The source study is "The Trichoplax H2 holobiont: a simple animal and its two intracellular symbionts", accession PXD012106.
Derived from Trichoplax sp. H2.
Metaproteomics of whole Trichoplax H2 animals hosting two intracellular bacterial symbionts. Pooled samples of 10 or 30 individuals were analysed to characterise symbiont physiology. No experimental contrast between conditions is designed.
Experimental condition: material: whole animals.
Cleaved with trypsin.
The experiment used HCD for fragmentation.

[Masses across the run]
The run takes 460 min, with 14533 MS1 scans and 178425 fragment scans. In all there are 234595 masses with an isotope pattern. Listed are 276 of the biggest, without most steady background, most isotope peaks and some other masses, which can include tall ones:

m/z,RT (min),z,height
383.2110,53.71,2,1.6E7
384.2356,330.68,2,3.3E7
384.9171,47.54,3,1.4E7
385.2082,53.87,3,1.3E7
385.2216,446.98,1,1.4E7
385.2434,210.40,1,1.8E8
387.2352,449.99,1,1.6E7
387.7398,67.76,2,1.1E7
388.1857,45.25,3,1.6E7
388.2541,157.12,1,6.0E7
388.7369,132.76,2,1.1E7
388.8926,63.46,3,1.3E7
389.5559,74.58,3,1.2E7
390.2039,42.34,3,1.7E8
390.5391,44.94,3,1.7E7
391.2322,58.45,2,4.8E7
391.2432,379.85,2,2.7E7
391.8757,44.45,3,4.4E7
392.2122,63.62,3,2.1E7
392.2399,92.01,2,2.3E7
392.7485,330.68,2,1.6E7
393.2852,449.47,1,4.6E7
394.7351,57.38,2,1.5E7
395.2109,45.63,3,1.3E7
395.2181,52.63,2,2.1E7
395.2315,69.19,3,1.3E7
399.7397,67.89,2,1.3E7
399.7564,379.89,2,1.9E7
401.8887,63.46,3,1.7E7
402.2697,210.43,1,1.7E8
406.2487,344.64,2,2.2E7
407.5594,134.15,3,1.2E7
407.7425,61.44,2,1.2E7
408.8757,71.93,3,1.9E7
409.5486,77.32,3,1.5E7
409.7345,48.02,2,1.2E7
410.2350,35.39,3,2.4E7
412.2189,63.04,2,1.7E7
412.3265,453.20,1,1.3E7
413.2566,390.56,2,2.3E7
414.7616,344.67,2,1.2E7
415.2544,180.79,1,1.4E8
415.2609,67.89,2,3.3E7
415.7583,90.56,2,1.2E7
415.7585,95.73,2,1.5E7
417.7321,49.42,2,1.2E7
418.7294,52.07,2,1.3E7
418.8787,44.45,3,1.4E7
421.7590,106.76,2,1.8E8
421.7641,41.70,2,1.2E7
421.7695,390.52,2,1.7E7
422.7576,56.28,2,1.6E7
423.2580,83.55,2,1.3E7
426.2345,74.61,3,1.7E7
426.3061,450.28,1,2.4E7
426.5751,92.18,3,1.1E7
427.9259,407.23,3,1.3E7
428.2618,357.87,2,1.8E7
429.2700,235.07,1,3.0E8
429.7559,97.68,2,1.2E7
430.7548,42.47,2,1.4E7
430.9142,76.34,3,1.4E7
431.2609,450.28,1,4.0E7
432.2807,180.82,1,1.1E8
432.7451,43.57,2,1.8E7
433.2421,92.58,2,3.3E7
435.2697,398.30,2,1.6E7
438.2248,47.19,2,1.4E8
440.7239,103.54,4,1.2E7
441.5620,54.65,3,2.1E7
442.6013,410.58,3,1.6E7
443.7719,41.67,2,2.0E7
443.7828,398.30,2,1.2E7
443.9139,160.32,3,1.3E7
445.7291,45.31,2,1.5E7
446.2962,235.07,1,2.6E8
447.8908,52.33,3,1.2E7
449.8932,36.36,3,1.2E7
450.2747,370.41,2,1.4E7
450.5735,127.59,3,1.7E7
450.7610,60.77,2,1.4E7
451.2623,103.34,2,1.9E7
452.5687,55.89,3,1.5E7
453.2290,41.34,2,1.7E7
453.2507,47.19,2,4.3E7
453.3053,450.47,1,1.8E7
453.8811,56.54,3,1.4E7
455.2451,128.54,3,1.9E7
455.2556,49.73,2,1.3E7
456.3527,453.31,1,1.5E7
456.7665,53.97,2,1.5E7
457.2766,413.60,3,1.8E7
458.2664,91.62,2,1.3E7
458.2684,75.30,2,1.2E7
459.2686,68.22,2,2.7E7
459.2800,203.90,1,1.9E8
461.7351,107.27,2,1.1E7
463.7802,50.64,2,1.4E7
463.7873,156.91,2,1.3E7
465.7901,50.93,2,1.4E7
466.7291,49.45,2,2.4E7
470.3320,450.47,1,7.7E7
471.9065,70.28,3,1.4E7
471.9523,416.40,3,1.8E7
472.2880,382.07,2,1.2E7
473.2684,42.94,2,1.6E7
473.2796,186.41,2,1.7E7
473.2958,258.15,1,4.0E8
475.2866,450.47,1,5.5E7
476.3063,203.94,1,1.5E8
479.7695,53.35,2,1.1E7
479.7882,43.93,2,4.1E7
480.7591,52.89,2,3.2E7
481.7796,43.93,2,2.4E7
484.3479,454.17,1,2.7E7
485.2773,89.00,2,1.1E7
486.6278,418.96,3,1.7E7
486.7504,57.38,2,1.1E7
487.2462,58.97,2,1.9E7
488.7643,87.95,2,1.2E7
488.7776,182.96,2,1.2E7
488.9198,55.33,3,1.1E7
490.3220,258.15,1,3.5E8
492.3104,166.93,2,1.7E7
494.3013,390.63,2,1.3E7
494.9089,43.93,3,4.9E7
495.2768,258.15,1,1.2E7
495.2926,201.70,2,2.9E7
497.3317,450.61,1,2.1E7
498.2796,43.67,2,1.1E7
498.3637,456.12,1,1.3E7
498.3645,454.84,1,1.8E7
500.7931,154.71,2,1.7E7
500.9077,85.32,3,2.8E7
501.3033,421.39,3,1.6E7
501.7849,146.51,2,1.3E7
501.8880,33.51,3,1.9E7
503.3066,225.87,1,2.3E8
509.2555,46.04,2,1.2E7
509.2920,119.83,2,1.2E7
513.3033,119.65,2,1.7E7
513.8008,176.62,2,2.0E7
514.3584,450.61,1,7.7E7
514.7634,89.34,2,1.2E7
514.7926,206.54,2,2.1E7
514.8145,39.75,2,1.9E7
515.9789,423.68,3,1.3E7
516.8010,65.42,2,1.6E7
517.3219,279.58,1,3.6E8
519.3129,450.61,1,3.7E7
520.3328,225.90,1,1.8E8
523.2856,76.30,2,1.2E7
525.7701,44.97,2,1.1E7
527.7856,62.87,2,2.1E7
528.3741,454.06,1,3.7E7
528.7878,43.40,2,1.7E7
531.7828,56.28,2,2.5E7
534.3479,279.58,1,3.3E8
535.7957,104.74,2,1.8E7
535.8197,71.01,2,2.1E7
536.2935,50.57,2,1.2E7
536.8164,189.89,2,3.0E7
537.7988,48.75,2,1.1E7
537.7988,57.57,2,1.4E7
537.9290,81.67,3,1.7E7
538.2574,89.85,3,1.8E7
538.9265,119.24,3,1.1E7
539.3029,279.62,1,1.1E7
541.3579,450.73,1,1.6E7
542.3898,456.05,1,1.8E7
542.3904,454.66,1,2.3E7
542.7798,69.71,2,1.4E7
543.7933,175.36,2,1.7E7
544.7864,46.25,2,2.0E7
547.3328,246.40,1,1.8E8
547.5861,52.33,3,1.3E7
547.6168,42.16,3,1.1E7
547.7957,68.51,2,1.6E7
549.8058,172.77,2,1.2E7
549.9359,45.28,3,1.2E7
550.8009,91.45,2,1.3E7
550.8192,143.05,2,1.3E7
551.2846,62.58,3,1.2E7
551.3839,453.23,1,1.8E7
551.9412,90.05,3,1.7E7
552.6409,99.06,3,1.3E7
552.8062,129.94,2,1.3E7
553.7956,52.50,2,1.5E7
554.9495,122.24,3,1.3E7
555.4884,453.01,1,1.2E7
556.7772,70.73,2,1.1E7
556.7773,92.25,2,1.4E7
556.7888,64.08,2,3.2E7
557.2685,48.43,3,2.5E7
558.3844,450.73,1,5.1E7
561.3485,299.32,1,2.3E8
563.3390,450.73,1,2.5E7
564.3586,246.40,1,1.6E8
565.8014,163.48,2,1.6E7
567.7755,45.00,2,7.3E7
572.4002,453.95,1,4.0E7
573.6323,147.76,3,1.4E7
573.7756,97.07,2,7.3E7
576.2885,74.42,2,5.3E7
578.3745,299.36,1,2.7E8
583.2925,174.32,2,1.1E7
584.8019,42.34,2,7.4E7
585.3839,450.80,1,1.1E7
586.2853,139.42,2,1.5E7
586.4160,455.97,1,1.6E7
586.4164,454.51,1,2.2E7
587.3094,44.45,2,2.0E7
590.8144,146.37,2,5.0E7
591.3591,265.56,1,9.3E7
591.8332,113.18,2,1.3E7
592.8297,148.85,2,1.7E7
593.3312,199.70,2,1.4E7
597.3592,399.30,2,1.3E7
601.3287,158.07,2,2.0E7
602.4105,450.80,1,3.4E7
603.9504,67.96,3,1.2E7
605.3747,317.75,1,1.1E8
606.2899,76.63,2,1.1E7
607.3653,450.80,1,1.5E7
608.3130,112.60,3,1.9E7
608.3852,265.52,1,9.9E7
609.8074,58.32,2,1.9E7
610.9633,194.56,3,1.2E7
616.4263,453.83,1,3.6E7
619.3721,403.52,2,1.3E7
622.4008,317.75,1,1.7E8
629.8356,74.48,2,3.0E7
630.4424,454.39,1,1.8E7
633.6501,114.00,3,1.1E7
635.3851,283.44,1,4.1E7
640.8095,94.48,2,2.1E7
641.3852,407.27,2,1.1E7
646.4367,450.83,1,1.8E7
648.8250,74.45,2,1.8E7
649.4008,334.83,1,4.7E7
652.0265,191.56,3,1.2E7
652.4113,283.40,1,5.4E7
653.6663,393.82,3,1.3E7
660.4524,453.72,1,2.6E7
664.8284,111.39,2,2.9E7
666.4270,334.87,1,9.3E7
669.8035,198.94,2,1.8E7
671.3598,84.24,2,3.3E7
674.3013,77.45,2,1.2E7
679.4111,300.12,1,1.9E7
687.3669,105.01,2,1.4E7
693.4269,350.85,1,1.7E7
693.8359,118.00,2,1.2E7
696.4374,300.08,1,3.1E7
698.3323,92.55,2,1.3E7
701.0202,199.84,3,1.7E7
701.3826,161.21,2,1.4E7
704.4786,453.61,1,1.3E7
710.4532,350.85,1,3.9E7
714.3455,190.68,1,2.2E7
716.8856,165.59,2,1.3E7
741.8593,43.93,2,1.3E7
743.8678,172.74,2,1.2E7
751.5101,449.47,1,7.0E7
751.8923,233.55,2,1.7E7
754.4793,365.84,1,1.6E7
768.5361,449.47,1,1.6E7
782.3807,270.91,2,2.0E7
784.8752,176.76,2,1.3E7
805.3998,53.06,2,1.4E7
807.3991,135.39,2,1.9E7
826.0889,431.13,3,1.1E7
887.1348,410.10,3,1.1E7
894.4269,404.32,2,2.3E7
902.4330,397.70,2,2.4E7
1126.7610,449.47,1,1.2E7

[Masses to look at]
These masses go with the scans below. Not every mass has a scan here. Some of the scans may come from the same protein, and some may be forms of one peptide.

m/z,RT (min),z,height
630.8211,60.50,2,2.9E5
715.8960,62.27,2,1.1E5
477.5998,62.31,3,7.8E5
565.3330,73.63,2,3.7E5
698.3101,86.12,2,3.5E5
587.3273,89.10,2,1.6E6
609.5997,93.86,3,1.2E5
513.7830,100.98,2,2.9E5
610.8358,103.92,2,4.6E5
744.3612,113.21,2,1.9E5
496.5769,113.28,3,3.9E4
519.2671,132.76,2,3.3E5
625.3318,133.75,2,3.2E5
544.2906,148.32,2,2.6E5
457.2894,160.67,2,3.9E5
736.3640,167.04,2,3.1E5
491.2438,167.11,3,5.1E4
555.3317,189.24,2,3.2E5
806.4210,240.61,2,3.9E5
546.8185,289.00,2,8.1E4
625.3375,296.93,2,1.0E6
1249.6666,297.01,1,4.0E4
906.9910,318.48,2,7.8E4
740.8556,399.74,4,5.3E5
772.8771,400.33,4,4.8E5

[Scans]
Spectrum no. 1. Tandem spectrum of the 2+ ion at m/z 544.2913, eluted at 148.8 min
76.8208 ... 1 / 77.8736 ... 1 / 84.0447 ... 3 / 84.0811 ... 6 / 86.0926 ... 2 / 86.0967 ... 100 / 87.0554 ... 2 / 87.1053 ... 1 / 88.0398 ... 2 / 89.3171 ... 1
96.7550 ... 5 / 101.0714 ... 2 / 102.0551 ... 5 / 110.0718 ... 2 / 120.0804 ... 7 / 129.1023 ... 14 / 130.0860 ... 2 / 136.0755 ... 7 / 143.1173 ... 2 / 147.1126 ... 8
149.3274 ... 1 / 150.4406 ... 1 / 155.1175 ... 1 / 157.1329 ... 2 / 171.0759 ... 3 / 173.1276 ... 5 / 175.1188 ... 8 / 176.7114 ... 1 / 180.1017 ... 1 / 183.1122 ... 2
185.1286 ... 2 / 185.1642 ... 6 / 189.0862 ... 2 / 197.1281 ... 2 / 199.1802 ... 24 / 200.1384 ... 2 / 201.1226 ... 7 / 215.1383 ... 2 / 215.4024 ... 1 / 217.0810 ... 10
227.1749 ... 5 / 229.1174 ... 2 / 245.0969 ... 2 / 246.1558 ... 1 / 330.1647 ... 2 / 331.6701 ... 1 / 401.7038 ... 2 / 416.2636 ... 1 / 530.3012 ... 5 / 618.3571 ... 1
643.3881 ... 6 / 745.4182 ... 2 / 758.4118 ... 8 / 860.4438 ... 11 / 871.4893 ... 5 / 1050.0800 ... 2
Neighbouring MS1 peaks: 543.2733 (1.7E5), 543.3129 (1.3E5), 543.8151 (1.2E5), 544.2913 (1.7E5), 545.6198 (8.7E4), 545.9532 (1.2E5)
Possible peptides:
1. TDLDINAVAR - high, 99%
Annotated peaks: Imm-L/I (86.10), Imm-N (87.06), Imm-D (88.04), y1 (175.12), a2 (189.09), DL-CO internal (201.12), b2 (217.08), DL internal (229.12), y2 (246.16), b3 (330.16), y4 (416.26), y5 (530.30), y6 (643.39), y7 (758.41), y8 (871.49)

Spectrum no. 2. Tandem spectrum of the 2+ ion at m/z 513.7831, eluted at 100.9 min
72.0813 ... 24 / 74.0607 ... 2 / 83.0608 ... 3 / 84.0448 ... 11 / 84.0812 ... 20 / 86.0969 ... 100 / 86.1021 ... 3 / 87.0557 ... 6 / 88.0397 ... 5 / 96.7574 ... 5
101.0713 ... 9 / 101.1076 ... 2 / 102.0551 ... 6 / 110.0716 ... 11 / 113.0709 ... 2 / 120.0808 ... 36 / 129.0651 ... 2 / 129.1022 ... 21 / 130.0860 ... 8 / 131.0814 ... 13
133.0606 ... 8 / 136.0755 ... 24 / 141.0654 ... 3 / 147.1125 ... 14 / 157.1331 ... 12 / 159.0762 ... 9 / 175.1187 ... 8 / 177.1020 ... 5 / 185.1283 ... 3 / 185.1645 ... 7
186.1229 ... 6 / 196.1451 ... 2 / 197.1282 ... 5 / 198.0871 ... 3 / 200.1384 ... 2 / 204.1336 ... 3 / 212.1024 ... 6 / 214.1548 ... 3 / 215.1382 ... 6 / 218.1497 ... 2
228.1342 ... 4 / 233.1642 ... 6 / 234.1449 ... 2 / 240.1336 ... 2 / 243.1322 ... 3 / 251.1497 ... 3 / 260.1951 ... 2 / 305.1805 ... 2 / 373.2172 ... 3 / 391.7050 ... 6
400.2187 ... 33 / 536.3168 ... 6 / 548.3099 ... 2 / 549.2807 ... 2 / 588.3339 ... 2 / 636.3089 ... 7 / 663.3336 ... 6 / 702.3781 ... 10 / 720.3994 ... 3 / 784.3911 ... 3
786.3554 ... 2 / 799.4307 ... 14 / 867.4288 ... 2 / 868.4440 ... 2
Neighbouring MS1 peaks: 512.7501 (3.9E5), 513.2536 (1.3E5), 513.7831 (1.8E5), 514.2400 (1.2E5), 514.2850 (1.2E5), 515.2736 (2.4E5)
Possible peptides:
1. GGIPNVEAAAK - high, 99%
Annotated peaks: Imm-V (72.08), Imm-E-H2O (84.04), Imm-K-NH3 (84.08), Imm-L/I (86.10), a2 (87.06), Imm-K (101.11), Imm-E (102.06), y1-H2O (129.10), y1-NH3 (130.09), y1 (147.11), a3 (200.14), PN internal (212.10), y2 (218.15), b3 (228.13), y8-NH3++ (391.71), y8++ (400.22), y6 (588.33), y7 (702.38), y8 (799.43)

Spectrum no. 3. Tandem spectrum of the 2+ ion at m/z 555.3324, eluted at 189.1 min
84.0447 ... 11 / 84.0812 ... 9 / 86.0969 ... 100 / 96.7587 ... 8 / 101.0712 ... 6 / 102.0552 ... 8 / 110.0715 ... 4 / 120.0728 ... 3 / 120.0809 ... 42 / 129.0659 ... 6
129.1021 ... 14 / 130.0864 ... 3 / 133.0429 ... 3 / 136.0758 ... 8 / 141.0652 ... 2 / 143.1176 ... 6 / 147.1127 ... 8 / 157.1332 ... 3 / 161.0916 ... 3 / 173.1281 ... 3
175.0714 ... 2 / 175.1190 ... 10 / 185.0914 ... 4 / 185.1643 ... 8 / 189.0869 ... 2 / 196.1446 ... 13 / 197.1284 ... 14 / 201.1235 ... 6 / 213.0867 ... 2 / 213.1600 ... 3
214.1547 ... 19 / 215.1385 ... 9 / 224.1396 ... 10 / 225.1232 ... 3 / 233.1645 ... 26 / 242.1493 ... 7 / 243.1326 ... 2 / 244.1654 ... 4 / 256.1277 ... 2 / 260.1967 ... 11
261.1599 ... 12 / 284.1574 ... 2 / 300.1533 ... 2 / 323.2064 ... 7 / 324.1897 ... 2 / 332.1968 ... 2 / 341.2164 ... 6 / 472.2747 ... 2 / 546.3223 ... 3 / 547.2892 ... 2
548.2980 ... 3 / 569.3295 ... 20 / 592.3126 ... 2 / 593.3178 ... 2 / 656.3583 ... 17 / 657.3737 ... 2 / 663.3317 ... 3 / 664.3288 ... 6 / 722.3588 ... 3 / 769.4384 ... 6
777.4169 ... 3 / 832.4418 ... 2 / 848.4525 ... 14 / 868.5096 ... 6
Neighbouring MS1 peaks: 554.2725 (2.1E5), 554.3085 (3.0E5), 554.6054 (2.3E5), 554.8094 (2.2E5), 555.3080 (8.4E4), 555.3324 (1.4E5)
Possible peptides:
1. QIVISPPDIK - high, 99%
Annotated peaks: Imm-Q-NH3 (84.04), Imm-K-NH3 (84.08), Imm-L/I (86.10), a1 (101.07), y1-H2O (129.10), y1-NH3 (130.09), y1 (147.11), IS-CO internal (173.13), SP internal (185.09), IV-CO internal (185.16), IS internal (201.12), PD internal (213.09), IV internal (213.16), a2 (214.15), b2-H2O (224.14), b2-NH3 (225.12), b2 (242.15), y2 (260.20), b3-H2O (323.21), b3-NH3 (324.19), b3 (341.22), y4 (472.27), prec-H2O++ (546.32), y5 (569.33), y6 (656.36), y7 (769.44), y8 (868.51)

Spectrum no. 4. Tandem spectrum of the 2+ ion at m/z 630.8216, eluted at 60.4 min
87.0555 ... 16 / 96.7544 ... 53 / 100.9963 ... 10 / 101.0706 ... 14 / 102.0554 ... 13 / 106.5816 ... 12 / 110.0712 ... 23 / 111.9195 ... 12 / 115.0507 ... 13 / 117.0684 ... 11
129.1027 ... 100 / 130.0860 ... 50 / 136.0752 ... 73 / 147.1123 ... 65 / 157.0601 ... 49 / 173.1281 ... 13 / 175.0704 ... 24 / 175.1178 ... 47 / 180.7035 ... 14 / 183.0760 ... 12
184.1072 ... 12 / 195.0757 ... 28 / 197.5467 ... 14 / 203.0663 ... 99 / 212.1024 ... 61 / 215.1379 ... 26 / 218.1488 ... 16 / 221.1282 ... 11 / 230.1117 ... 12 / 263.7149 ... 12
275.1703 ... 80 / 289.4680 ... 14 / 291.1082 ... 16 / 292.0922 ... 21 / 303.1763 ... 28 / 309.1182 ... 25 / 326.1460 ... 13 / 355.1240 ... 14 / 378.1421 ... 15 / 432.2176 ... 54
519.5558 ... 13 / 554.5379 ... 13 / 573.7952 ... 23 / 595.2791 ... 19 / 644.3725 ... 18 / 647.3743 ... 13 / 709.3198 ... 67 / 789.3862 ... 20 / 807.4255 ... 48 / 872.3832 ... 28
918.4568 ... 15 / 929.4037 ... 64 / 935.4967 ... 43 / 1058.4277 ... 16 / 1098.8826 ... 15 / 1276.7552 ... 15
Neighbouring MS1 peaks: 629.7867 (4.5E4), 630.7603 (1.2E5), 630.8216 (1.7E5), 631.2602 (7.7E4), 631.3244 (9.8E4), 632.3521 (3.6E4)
Possible peptides:
1. NPNQYQQLGAK - high, 99%
Annotated peaks: a1 (87.06), Imm-Q (101.07), y1-H2O (129.10), y1-NH3 (130.09), Imm-Y (136.08), y1 (147.11), a2 (184.11), b2-NH3 (195.08), b2 (212.10), y2 (218.15), y3 (275.17), b3-NH3 (309.12), b3 (326.15), y10++ (573.80), y6 (644.37), y7 (807.43), y8-NH3 (918.46), y8 (935.50)

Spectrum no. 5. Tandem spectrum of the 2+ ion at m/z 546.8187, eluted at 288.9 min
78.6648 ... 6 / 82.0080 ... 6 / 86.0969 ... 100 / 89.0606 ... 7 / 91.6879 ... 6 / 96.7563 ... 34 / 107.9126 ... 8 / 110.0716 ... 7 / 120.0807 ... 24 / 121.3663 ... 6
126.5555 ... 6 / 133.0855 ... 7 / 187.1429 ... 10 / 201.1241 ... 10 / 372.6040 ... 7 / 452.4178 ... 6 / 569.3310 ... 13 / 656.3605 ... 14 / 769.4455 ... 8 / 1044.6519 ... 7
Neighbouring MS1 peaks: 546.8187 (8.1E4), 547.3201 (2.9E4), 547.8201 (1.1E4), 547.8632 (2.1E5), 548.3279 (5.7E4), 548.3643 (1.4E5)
Compared with scan 3, the neutral mass is about 17.03 Da lighter. Shared peaks include scan 3's y5, y6 and y7.
Possible peptides:
1. [-17.0265]-QIVISPPDIK - fairly high, 90%
Annotated peaks: Imm-L/I (86.10), IS internal (201.12), y5 (569.33), y6 (656.36), y7 (769.45)

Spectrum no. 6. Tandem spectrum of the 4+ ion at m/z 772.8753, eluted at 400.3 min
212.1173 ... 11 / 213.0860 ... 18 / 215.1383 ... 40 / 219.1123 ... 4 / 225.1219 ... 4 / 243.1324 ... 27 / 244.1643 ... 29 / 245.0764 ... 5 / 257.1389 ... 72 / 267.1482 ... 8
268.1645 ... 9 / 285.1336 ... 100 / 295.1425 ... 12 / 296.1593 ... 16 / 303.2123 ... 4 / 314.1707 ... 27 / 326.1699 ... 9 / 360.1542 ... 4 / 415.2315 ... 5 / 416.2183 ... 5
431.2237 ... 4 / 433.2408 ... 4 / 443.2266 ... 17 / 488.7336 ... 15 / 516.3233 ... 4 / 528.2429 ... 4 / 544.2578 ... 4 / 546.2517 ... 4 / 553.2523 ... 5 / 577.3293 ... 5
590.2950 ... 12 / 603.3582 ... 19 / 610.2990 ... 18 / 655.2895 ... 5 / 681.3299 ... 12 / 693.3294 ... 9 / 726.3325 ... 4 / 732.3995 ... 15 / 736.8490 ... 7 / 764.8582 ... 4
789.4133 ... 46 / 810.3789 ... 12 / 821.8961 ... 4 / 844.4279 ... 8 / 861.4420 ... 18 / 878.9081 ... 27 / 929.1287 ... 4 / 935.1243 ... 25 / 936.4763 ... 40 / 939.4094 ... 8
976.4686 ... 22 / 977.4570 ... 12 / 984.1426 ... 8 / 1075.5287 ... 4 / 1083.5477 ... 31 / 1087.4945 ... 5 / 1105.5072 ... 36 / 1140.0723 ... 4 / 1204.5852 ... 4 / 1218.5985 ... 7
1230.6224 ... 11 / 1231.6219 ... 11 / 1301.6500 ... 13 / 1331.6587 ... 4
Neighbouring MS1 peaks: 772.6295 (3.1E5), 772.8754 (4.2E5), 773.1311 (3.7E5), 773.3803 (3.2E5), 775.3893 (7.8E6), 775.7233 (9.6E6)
Possible peptides:
1. HFPDLAEEAFDKQIDLIEDEESNVRK via the M+1 peak - fairly high, 85%
Annotated peaks: PD internal (213.09), IE-CO internal (215.14), AF internal (219.11), IE-H2O internal (225.12), IE internal (243.13), ED internal (245.08), a2 (257.14), b2 (285.13), LAE-H2O internal (296.16), y2 (303.21), LAE internal (314.17), PDL internal (326.17), FPD internal (360.15), y7++ (431.22), y8++ (488.73), y4 (516.32), y9-H2O++ (544.26), y9++ (553.25), y5 (603.36), b5 (610.30), PDLAEE internal (655.29), b6 (681.33), y6 (732.40), b13++ (764.86), b7 (810.38), y14++ (844.43), y7 (861.44), b15++ (878.91), y24+++ (935.12), b8 (939.41), y8 (976.47), y25+++ (984.14), y9-H2O (1087.49), y9 (1105.51), y10 (1218.60), y11 (1331.66)

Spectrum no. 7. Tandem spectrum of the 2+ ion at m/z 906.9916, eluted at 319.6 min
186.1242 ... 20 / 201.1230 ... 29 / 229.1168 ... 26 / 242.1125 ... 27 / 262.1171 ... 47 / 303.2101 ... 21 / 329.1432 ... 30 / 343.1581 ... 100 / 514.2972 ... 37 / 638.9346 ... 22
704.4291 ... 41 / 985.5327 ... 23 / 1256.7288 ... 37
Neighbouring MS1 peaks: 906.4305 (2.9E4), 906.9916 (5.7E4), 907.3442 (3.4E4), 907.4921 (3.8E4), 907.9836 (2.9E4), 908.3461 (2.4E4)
Possible peptides:
1. DLNVDPIDQVPVVYVK - fairly high, 90%
Annotated peaks: a2 (201.12), b2 (229.12), NVD internal (329.14), b3 (343.16), y6 (704.43), y11 (1256.73)

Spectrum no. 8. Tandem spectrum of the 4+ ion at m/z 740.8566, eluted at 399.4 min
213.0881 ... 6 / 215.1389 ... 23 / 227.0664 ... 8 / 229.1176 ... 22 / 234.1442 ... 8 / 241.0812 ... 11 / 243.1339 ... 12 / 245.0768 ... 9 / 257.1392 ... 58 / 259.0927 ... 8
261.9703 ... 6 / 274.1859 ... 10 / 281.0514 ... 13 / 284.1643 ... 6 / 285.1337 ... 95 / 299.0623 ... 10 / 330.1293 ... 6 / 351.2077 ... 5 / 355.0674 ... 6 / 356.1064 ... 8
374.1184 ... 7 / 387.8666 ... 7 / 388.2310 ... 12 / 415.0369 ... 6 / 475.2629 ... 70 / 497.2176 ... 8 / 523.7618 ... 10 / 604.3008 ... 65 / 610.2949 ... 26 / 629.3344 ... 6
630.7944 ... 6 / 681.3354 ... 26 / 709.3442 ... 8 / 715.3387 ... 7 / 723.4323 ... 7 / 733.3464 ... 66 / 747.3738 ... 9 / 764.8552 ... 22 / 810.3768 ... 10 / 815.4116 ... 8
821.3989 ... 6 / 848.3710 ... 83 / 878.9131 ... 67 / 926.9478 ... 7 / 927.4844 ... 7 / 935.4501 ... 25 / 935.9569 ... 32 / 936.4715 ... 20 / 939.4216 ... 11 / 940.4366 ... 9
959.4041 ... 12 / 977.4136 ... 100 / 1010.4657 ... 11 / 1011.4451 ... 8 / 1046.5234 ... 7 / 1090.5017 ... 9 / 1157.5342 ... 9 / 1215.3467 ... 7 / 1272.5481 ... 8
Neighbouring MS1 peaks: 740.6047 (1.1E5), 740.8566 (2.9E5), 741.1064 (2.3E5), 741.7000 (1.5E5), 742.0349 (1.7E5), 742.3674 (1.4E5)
Possible peptides:
1. HFPDLAEEAFDKQIDLIEDEESNVR via the M+1 peak - high, 99%
Annotated peaks: PD internal (213.09), IE-CO internal (215.14), ED-H2O internal (227.07), DL internal (229.12), EE-H2O internal (241.08), IE internal (243.13), ED internal (245.08), a2 (257.14), EE internal (259.09), y2 (274.19), b2 (285.13), AEE internal (330.13), EDE-H2O internal (356.11), EDE internal (374.12), y3 (388.23), y4 (475.26), b4 (497.22), y5 (604.30), b5 (610.29), b6 (681.34), y6-H2O (715.34), y6 (733.35), b13++ (764.86), b7 (810.38), b14++ (821.40), y7 (848.37), b15++ (878.91), b16-NH3++ (926.95), b16++ (935.45), b16++ isotope (935.96), b8 (939.42), y8-H2O (959.40), y8 (977.41), b9 (1010.47), y9 (1090.50), b10 (1157.53), b11 (1272.55)

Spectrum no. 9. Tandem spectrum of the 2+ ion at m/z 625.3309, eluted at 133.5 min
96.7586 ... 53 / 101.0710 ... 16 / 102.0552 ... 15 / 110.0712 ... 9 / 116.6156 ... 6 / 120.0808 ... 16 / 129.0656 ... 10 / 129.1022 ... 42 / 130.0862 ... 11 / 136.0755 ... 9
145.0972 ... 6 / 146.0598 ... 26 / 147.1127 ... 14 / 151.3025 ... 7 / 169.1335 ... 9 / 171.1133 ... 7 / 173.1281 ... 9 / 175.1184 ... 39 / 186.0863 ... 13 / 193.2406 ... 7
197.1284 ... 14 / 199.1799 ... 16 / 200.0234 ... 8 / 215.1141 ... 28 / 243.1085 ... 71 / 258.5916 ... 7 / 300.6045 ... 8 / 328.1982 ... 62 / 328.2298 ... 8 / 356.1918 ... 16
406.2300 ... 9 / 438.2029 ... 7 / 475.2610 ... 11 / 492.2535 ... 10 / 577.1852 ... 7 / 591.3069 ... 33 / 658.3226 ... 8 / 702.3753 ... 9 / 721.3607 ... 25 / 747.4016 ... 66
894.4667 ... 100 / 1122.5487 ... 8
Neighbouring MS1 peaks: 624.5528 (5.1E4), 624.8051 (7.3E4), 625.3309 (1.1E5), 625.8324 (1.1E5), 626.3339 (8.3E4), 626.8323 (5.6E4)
Possible peptides:
1. GAGGIFGVGQSTAK - high, 99%
Annotated peaks: a2 (101.07), Imm-F (120.08), b2 (129.07), y1-H2O (129.10), y1-NH3 (130.09), y1 (147.11), GI internal (171.11), b3 (186.09), a4 (215.11), b4 (243.11), a5 (328.20), b5 (356.19), y4 (406.23), y6 (591.31), y8 (747.40), y9 (894.47)

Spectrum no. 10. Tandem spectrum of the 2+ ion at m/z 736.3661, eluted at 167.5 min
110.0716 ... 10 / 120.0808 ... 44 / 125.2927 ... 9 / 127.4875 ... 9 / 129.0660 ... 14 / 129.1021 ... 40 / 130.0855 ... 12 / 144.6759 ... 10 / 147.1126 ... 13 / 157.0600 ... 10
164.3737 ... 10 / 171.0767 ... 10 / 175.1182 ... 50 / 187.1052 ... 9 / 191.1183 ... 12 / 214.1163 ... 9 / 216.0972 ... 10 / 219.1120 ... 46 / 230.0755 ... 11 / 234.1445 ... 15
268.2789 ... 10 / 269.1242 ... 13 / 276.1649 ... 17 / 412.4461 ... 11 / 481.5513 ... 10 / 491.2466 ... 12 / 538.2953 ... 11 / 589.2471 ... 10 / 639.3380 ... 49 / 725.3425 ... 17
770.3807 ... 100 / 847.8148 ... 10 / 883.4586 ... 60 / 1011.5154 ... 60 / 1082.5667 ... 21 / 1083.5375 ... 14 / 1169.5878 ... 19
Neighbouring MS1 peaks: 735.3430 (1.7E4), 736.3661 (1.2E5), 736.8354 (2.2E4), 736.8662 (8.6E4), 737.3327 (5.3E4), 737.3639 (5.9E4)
Possible peptides:
1. AGSSSAQLMTYVTR - high, 99%
Annotated peaks: b2 (129.07), y1 (175.12), b3 (216.10), y2 (276.16), y4 (538.30), b7 (589.25), y5 (639.34), y6 (770.38), y7 (883.46), y8 (1011.52), y9 (1082.57), y10 (1169.59)

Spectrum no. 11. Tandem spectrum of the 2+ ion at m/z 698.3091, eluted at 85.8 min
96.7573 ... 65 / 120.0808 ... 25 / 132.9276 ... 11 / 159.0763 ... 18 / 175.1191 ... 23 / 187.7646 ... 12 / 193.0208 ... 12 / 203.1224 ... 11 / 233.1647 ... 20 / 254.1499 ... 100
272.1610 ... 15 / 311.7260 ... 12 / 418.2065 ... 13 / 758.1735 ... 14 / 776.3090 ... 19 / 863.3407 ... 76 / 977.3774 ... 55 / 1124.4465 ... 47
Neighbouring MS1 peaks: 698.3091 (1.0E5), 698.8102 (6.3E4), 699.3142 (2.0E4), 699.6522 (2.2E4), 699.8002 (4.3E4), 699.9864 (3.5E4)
Possible peptides:
1. GTLFNSNEDNER - high, 99%
Annotated peaks: Imm-F (120.08), b2 (159.08), y1 (175.12), b3-H2O (254.15), b3 (272.16), y3 (418.21), y6 (776.31), y7 (863.34), y8 (977.38), y9 (1124.45)

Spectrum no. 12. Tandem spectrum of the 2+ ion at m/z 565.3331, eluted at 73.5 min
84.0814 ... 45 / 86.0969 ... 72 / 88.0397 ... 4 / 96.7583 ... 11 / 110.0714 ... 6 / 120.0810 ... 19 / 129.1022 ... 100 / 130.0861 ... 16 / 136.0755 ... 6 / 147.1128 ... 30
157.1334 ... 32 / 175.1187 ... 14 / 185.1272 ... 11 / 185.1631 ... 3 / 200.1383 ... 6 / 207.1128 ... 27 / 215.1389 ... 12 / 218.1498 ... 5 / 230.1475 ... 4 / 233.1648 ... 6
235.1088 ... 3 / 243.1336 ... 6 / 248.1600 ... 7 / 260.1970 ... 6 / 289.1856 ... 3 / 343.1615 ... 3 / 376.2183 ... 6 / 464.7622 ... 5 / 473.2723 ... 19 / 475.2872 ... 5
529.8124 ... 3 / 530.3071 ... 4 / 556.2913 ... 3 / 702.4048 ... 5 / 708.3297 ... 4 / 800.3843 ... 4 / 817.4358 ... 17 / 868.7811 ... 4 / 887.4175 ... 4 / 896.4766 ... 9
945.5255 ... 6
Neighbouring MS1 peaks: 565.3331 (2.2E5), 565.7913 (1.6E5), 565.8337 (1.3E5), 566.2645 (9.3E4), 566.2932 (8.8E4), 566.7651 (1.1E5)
Possible peptides:
1. ALKDNIVSAAK - high, 99%
Annotated peaks: Imm-K-NH3 (84.08), Imm-L/I (86.10), Imm-D (88.04), y1-H2O (129.10), y1-NH3 (130.09), y1 (147.11), a2 (157.13), b2 (185.13), y2-H2O (200.14), y2 (218.15), y3 (289.19), DNI internal (343.16), y4 (376.22), y9-NH3++ (464.76), y9++ (473.27), y5 (475.29), y10++ (529.81), y7 (702.40), y8 (817.44), y9 (945.53)

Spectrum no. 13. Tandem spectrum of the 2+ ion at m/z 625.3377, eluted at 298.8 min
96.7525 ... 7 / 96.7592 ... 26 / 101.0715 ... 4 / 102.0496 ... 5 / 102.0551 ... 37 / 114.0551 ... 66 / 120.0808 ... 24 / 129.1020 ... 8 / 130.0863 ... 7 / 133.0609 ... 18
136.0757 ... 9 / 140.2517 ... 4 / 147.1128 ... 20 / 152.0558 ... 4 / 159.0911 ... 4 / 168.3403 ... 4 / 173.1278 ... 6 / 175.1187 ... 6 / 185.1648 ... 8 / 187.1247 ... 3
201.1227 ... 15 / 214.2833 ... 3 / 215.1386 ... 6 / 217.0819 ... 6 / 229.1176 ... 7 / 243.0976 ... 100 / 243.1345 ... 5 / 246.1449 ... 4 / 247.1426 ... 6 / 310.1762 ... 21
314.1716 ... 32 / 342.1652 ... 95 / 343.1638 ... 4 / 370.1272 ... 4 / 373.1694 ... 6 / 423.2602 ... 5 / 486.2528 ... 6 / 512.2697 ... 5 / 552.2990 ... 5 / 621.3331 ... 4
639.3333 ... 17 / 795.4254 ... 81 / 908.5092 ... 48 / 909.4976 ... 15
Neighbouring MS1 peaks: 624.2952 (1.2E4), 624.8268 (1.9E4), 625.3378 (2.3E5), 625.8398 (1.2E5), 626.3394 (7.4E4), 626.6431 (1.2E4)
Possible peptides:
1. [+42.0106]-AEVIGVSELYK - high, 99%
Annotated peaks: Imm-E (102.06), b1 (114.06), y1-H2O (129.10), y1-NH3 (130.09), Imm-Y (136.08), y1 (147.11), EV-CO internal (201.12), EL-CO internal (215.14), SE internal (217.08), EV internal (229.12), b2 (243.10), EL internal (243.13), y2 (310.18), a3 (314.17), b3 (342.17), GVSE internal (373.17), y3 (423.26), b5 (512.27), y4 (552.30), y5 (639.33), y7 (795.43), y8 (908.51)

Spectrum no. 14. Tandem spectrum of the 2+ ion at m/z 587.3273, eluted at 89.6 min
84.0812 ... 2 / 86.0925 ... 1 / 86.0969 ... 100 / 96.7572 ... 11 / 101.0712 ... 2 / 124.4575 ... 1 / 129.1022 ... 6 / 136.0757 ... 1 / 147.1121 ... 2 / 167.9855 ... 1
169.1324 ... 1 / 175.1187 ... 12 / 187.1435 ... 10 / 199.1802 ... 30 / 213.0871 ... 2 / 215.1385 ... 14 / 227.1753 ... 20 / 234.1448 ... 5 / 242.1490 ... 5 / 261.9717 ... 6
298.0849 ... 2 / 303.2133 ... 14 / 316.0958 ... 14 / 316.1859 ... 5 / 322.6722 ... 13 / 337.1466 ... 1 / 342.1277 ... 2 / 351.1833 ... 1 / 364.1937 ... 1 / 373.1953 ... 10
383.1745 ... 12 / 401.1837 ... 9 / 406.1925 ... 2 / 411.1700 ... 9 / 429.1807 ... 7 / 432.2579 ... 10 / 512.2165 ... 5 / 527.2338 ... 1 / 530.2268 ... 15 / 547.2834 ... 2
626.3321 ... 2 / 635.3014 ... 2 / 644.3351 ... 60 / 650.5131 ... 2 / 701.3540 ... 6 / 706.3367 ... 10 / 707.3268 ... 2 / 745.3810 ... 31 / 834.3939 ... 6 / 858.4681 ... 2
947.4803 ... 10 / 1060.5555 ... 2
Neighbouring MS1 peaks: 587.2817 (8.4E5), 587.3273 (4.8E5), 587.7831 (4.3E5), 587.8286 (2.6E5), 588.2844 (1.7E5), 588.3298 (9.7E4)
Possible peptides:
1. IILQATQGDSK - high, 99%
Annotated peaks: Imm-K-NH3 (84.08), Imm-L/I (86.10), Imm-Q (101.07), y1-H2O (129.10), y1 (147.11), a2 (199.18), b2 (227.18), y2 (234.14), y4 (406.19), y6 (635.30), y7 (706.34), y8 (834.39), y9 (947.48), y10 (1060.56)

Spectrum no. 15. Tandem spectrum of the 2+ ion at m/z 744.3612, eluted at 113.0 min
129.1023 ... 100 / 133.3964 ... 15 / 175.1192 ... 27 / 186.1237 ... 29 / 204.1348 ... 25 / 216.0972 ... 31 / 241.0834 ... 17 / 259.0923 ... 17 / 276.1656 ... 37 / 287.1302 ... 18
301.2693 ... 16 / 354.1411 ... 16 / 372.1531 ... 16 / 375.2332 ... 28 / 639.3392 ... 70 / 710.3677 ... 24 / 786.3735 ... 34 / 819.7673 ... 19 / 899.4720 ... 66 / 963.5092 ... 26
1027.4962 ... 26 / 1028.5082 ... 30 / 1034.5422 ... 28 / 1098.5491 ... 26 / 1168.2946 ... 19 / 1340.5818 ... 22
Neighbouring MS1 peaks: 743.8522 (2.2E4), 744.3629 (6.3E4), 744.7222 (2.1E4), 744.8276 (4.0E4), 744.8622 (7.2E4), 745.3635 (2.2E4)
Relative to scan 10, the neutral mass is about 15.99 Da heavier. The peaks in common include scan 10's b3, y1, y2 and y5. Moved by the same mass: scan 10's y6 to 786.37, y9 to 1098.55.
Possible peptides:
1. AGSSSAQLM[+15.9949]TYVTR - high, 99%
Annotated peaks: y1 (175.12), b3 (216.10), y2 (276.17), b5-H2O (372.15), y3 (375.23), y5 (639.34), y6 (786.37), y7 (899.47), y9 (1098.55)

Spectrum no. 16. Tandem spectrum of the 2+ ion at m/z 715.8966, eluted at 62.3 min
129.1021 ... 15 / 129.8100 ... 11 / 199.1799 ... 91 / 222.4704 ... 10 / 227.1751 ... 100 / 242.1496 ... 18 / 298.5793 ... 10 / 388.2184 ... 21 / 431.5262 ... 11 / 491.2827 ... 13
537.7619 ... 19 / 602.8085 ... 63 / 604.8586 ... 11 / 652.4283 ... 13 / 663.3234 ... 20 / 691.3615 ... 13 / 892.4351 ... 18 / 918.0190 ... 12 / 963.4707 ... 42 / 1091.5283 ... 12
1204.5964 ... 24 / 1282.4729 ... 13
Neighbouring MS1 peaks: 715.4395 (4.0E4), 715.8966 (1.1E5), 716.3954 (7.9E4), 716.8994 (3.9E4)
Compared with scan 14, the neutral mass is about 257.14 Da heavier. Recurring here: that scan's b2. Shifted by that mass: that scan's y2 to 491.28 (y4 here), y4 to 663.32 (y6 here), y6 to 892.44 (y8 here), y7 to 963.47 (y9 here), y8 to 1091.53 (y10 here).
Possible peptides:
1. IILQATQGDSKEK - high, 99%
Annotated peaks: y1-H2O (129.10), a2 (199.18), b2 (227.18), LQ internal (242.15), y4 (491.28), y10-NH3++ (537.76), y11++ (602.81), y6 (663.32), y8 (892.44), y9 (963.47), y10 (1091.53), y11 (1204.60)

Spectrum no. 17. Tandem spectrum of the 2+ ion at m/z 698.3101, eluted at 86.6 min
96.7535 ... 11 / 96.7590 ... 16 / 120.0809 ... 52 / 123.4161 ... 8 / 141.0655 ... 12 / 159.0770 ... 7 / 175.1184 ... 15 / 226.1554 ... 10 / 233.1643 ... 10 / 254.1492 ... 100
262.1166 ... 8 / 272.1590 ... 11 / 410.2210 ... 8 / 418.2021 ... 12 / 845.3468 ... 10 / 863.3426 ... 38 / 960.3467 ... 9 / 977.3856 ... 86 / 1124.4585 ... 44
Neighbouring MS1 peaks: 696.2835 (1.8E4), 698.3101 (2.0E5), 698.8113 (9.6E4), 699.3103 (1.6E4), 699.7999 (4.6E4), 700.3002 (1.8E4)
The same precursor as scan 11. Shared peaks include scan 11's b2, b3, y1, y3, y7, y8 and y9.
Possible peptides:
1. GTLFNSNEDNER - high, 99%
Annotated peaks: Imm-F (120.08), b2-H2O (141.07), b2 (159.08), y1 (175.12), b3-H2O (254.15), FN internal (262.12), b3 (272.16), y3 (418.20), y7 (863.34), y8 (977.39), y9 (1124.46)

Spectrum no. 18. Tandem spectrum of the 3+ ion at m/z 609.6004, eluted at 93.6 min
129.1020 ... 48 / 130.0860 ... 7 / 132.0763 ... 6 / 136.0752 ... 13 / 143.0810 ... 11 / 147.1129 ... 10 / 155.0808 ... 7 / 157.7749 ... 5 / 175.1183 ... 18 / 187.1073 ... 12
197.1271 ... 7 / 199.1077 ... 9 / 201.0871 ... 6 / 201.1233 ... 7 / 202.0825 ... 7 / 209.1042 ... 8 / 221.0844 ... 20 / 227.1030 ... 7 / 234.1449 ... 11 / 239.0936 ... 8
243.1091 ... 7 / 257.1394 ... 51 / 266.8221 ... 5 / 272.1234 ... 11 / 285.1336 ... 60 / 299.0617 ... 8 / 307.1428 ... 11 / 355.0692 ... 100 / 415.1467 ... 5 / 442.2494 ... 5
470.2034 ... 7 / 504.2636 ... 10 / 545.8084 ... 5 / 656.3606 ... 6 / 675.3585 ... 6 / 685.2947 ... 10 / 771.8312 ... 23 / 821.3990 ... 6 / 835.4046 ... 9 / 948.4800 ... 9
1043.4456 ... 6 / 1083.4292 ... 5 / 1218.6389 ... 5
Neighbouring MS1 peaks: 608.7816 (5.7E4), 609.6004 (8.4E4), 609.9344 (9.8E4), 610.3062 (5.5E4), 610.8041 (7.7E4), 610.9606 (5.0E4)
Possible peptides:
1. HFPELC[+57.0215]KDDSQYC[+57.0215]K - fairly high, 90%
Annotated peaks: y1-H2O (129.10), y1-NH3 (130.09), Imm-Y (136.08), y1 (147.11), a2 (257.14), b2 (285.13), y2 (307.14), y3 (470.20), y5 (685.29), y12++ (771.83), y8 (1043.45)

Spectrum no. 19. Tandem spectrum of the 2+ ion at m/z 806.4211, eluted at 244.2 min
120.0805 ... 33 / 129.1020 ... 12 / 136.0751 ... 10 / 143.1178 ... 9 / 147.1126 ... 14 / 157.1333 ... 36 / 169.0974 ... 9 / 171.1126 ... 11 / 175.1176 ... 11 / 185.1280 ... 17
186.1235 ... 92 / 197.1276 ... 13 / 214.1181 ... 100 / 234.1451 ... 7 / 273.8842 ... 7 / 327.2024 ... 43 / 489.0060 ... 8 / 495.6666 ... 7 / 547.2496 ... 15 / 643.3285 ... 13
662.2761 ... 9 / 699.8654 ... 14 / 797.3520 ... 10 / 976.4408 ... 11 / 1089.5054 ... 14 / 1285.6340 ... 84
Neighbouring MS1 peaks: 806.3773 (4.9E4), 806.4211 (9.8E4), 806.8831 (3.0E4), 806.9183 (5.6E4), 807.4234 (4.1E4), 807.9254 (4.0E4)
Possible peptides:
1. NVLPVLNSIDGEGER - high, 99%
Annotated peaks: y1 (175.12), a2 (186.12), PV internal (197.13), b2 (214.12), b3 (327.20), y5 (547.25), y12++ (643.33), y6 (662.28), y13++ (699.87), y9 (976.44), y10 (1089.51), y12 (1285.63)

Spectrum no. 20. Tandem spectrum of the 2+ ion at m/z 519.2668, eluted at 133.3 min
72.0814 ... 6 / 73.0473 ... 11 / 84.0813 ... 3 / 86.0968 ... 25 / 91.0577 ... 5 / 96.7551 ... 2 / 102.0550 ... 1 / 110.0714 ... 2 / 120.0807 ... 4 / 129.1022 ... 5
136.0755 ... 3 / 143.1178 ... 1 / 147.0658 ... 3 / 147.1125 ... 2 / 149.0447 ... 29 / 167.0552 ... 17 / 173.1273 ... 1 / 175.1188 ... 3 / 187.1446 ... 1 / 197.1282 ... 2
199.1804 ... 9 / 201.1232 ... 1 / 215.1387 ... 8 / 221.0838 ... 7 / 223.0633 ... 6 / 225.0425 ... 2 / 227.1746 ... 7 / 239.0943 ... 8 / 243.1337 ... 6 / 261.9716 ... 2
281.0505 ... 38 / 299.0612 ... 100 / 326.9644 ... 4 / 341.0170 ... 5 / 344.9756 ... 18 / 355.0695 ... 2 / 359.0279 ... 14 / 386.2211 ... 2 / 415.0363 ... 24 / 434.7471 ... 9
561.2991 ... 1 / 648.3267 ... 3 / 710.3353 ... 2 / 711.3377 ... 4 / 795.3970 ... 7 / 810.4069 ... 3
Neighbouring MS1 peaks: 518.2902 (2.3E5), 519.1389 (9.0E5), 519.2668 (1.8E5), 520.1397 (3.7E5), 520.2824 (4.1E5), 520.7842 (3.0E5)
Possible peptides:
1. LEFSTEGVR - fairly high, 90%
Annotated peaks: Imm-V (72.08), Imm-L/I (86.10), Imm-E (102.06), Imm-F (120.08), y1 (175.12), a2 (215.14), b2 (243.13), y5 (561.30), y6 (648.33), y7 (795.40)

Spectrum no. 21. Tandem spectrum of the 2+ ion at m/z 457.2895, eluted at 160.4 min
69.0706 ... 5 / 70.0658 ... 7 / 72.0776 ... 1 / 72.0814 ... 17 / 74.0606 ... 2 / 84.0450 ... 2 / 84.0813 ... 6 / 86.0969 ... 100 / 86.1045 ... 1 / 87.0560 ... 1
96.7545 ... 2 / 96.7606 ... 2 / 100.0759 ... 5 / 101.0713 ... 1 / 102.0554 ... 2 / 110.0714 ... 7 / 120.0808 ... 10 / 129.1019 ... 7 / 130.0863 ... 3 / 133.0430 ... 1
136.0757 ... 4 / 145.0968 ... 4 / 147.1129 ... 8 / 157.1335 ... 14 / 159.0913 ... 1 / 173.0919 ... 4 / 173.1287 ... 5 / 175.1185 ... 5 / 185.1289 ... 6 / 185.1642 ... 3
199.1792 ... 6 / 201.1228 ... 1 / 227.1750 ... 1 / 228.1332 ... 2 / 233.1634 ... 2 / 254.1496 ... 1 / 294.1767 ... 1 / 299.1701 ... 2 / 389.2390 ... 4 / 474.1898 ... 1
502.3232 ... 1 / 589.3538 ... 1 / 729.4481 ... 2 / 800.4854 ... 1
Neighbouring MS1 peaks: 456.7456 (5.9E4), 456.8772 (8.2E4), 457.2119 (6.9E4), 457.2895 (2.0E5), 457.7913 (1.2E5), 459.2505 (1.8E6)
Possible peptides:
1. IANLLLEK - high, 99%
Annotated peaks: Imm-E-H2O (84.05), Imm-K-NH3 (84.08), Imm-L/I (86.10), Imm-N (87.06), Imm-E (102.06), y1-H2O (129.10), y1-NH3 (130.09), y1 (147.11), a2 (157.13), b2 (185.13), LL-CO internal (199.18), LL internal (227.18), NL internal (228.13), b3 (299.17), y3 (389.24), y4 (502.32), y6 (729.45), y7 (800.49)

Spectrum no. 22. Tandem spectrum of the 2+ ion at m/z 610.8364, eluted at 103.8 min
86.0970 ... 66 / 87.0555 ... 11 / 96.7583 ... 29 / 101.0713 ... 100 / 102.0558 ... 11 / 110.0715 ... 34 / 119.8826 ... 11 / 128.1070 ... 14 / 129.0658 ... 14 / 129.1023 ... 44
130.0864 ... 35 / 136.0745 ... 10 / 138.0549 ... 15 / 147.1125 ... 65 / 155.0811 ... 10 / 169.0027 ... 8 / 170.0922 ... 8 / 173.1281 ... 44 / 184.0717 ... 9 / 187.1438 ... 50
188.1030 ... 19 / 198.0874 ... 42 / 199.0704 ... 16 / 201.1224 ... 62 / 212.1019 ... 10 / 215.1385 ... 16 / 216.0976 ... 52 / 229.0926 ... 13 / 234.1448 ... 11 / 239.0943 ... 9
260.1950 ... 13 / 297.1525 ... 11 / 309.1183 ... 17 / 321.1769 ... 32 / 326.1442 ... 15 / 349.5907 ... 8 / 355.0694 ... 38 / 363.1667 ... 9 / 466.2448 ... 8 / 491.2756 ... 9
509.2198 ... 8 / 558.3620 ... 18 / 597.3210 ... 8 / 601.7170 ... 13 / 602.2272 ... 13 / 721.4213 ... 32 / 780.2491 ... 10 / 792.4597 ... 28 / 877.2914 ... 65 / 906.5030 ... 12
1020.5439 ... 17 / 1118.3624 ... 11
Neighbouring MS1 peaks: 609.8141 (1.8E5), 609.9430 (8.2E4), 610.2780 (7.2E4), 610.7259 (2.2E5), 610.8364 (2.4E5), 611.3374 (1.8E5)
Possible peptides:
1. VTNNAYAQVIK - high, 99%
Annotated peaks: Imm-L/I (86.10), Imm-N (87.06), Imm-Q (101.07), y1-H2O (129.10), y1-NH3 (130.09), Imm-Y (136.07), y1 (147.11), a2 (173.13), b2 (201.12), y2 (260.20), b3-H2O (297.15), YAQ internal (363.17), y5 (558.36), y6 (721.42), y7 (792.46), y8 (906.50), y9 (1020.54)

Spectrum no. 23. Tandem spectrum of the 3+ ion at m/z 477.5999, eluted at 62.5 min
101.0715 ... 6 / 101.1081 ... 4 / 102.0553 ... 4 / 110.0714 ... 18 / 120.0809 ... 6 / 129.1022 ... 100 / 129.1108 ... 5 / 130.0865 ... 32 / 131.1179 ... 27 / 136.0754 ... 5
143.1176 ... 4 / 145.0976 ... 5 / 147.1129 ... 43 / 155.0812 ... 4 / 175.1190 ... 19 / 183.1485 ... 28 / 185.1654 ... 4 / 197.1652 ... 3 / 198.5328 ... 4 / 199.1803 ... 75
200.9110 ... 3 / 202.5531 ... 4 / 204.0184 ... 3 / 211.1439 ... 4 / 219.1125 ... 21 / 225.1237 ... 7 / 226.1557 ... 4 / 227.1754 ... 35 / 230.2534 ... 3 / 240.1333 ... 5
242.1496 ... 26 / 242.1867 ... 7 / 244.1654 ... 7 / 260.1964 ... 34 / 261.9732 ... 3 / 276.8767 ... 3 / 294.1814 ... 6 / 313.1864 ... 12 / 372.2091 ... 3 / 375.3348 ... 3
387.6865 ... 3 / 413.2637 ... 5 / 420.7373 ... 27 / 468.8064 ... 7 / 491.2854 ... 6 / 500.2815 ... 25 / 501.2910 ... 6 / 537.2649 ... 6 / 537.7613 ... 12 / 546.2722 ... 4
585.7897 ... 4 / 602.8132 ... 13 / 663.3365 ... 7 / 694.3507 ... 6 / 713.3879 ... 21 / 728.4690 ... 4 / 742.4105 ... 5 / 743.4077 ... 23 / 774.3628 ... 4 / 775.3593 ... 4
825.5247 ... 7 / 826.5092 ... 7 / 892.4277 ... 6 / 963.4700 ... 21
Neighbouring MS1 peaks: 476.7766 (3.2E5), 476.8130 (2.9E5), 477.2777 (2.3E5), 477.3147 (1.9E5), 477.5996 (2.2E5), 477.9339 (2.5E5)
The same neutral mass as scan 16, in a different charge state and at about the same time. Recurring here: scan 16's b2, y4, y6, y8, y9 and y11++.
Possible peptides:
1. IILQATQGDSKEK - high, 99%
Annotated peaks: Imm-Q (101.07), Imm-K (101.11), Imm-E (102.06), y1-H2O (129.10), y1-NH3 (130.09), y1 (147.11), a2 (199.18), b2 (227.18), LQA internal (313.19), y7-NH3++ (387.69), y4 (491.29), y10-H2O++ (537.26), y10-NH3++ (537.76), y10++ (546.27), y11++ (602.81), y6 (663.34), y7-NH3 (774.36), y8 (892.43), y9 (963.47)

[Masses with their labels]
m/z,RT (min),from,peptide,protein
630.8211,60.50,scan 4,NPNQYQQLGAK,AAA+ ATPase domain-containing protein (B3S6M8)
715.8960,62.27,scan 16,IILQATQGDSKEK,Apoptosis inhibitor 5 (B3SDJ2)
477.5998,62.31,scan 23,IILQATQGDSKEK,Apoptosis inhibitor 5 (B3SDJ2)
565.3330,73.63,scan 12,ALKDNIVSAAK,Uncharacterized protein (B3S975)
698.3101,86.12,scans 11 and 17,GTLFNSNEDNER,Apoptosis inhibitor 5 (B3SDJ2)
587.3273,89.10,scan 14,IILQATQGDSK,Apoptosis inhibitor 5 (B3SDJ2)
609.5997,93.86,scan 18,HFPELC[+57.0215]KDDSQYC[+57.0215]K,Apoptosis inhibitor 5 (B3SDJ2)
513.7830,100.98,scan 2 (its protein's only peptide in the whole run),GGIPNVEAAAK,CP-type G domain-containing protein (B3RUV1) (rests on one peptide)
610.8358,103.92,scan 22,VTNNAYAQVIK,AAA+ ATPase domain-containing protein (B3S6M8)
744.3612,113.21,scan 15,AGSSSAQLM[+15.9949]TYVTR,Apoptosis inhibitor 5 (B3SDJ2)
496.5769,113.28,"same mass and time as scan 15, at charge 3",AGSSSAQLM[+15.9949]TYVTR,Apoptosis inhibitor 5 (B3SDJ2)
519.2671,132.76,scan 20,LEFSTEGVR,Uncharacterized protein (B3S975)
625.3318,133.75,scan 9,GAGGIFGVGQSTAK,AAA+ ATPase domain-containing protein (B3S6M8)
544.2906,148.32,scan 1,TDLDINAVAR,AAA+ ATPase domain-containing protein (B3S6M8)
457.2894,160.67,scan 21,IANLLLEK,AAA+ ATPase domain-containing protein (B3S6M8)
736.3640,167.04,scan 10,AGSSSAQLMTYVTR,Apoptosis inhibitor 5 (B3SDJ2)
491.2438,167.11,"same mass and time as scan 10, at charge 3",AGSSSAQLMTYVTR,Apoptosis inhibitor 5 (B3SDJ2)
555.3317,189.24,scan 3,QIVISPPDIK,AAA+ ATPase domain-containing protein (B3S6M8)
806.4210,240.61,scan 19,NVLPVLNSIDGEGER,Apoptosis inhibitor 5 (B3SDJ2)
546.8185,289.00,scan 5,[-17.0265]-QIVISPPDIK,AAA+ ATPase domain-containing protein (B3S6M8)
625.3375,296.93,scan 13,[+42.0106]-AEVIGVSELYK,Apoptosis inhibitor 5 (B3SDJ2)
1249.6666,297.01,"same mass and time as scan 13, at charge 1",[+42.0106]-AEVIGVSELYK,Apoptosis inhibitor 5 (B3SDJ2)
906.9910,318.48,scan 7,DLNVDPIDQVPVVYVK,AAA+ ATPase domain-containing protein (B3S6M8)
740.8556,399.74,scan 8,HFPDLAEEAFDKQIDLIEDEESNVR via the M+1 peak,Apoptosis inhibitor 5 (B3SDJ2)
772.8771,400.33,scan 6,HFPDLAEEAFDKQIDLIEDEESNVRK via the M+1 peak,Apoptosis inhibitor 5 (B3SDJ2)

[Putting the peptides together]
- Scans 1, 3, 4, 5, 7, 9, 21 and 22: 7 peptides of AAA+ ATPase domain-containing protein (TRIADDRAFT_30182, B3S6M8, Trichoplax adhaerens). These scans cover residues 222-237, 271-284, 318-328, 462-471, 486-495, 646-656 and 719-726 of its 773 residues.
- Scans 6, 8, 10, 11, 13, 14, 15, 16, 17, 18, 19 and 23: 9 peptides of Apoptosis inhibitor 5 (TRIADDRAFT_62351, B3SDJ2, Trichoplax adhaerens). These scans cover residues 2-12, 32-44, 57-82, 87-100, 175-186 and 228-256 of its 475 residues.
- Scans 12 and 20: 2 peptides of Uncharacterized protein (TRIADDRAFT_60725, B3S975, Trichoplax adhaerens). These scans cover residues 103-111 and 161-171 of its 284 residues.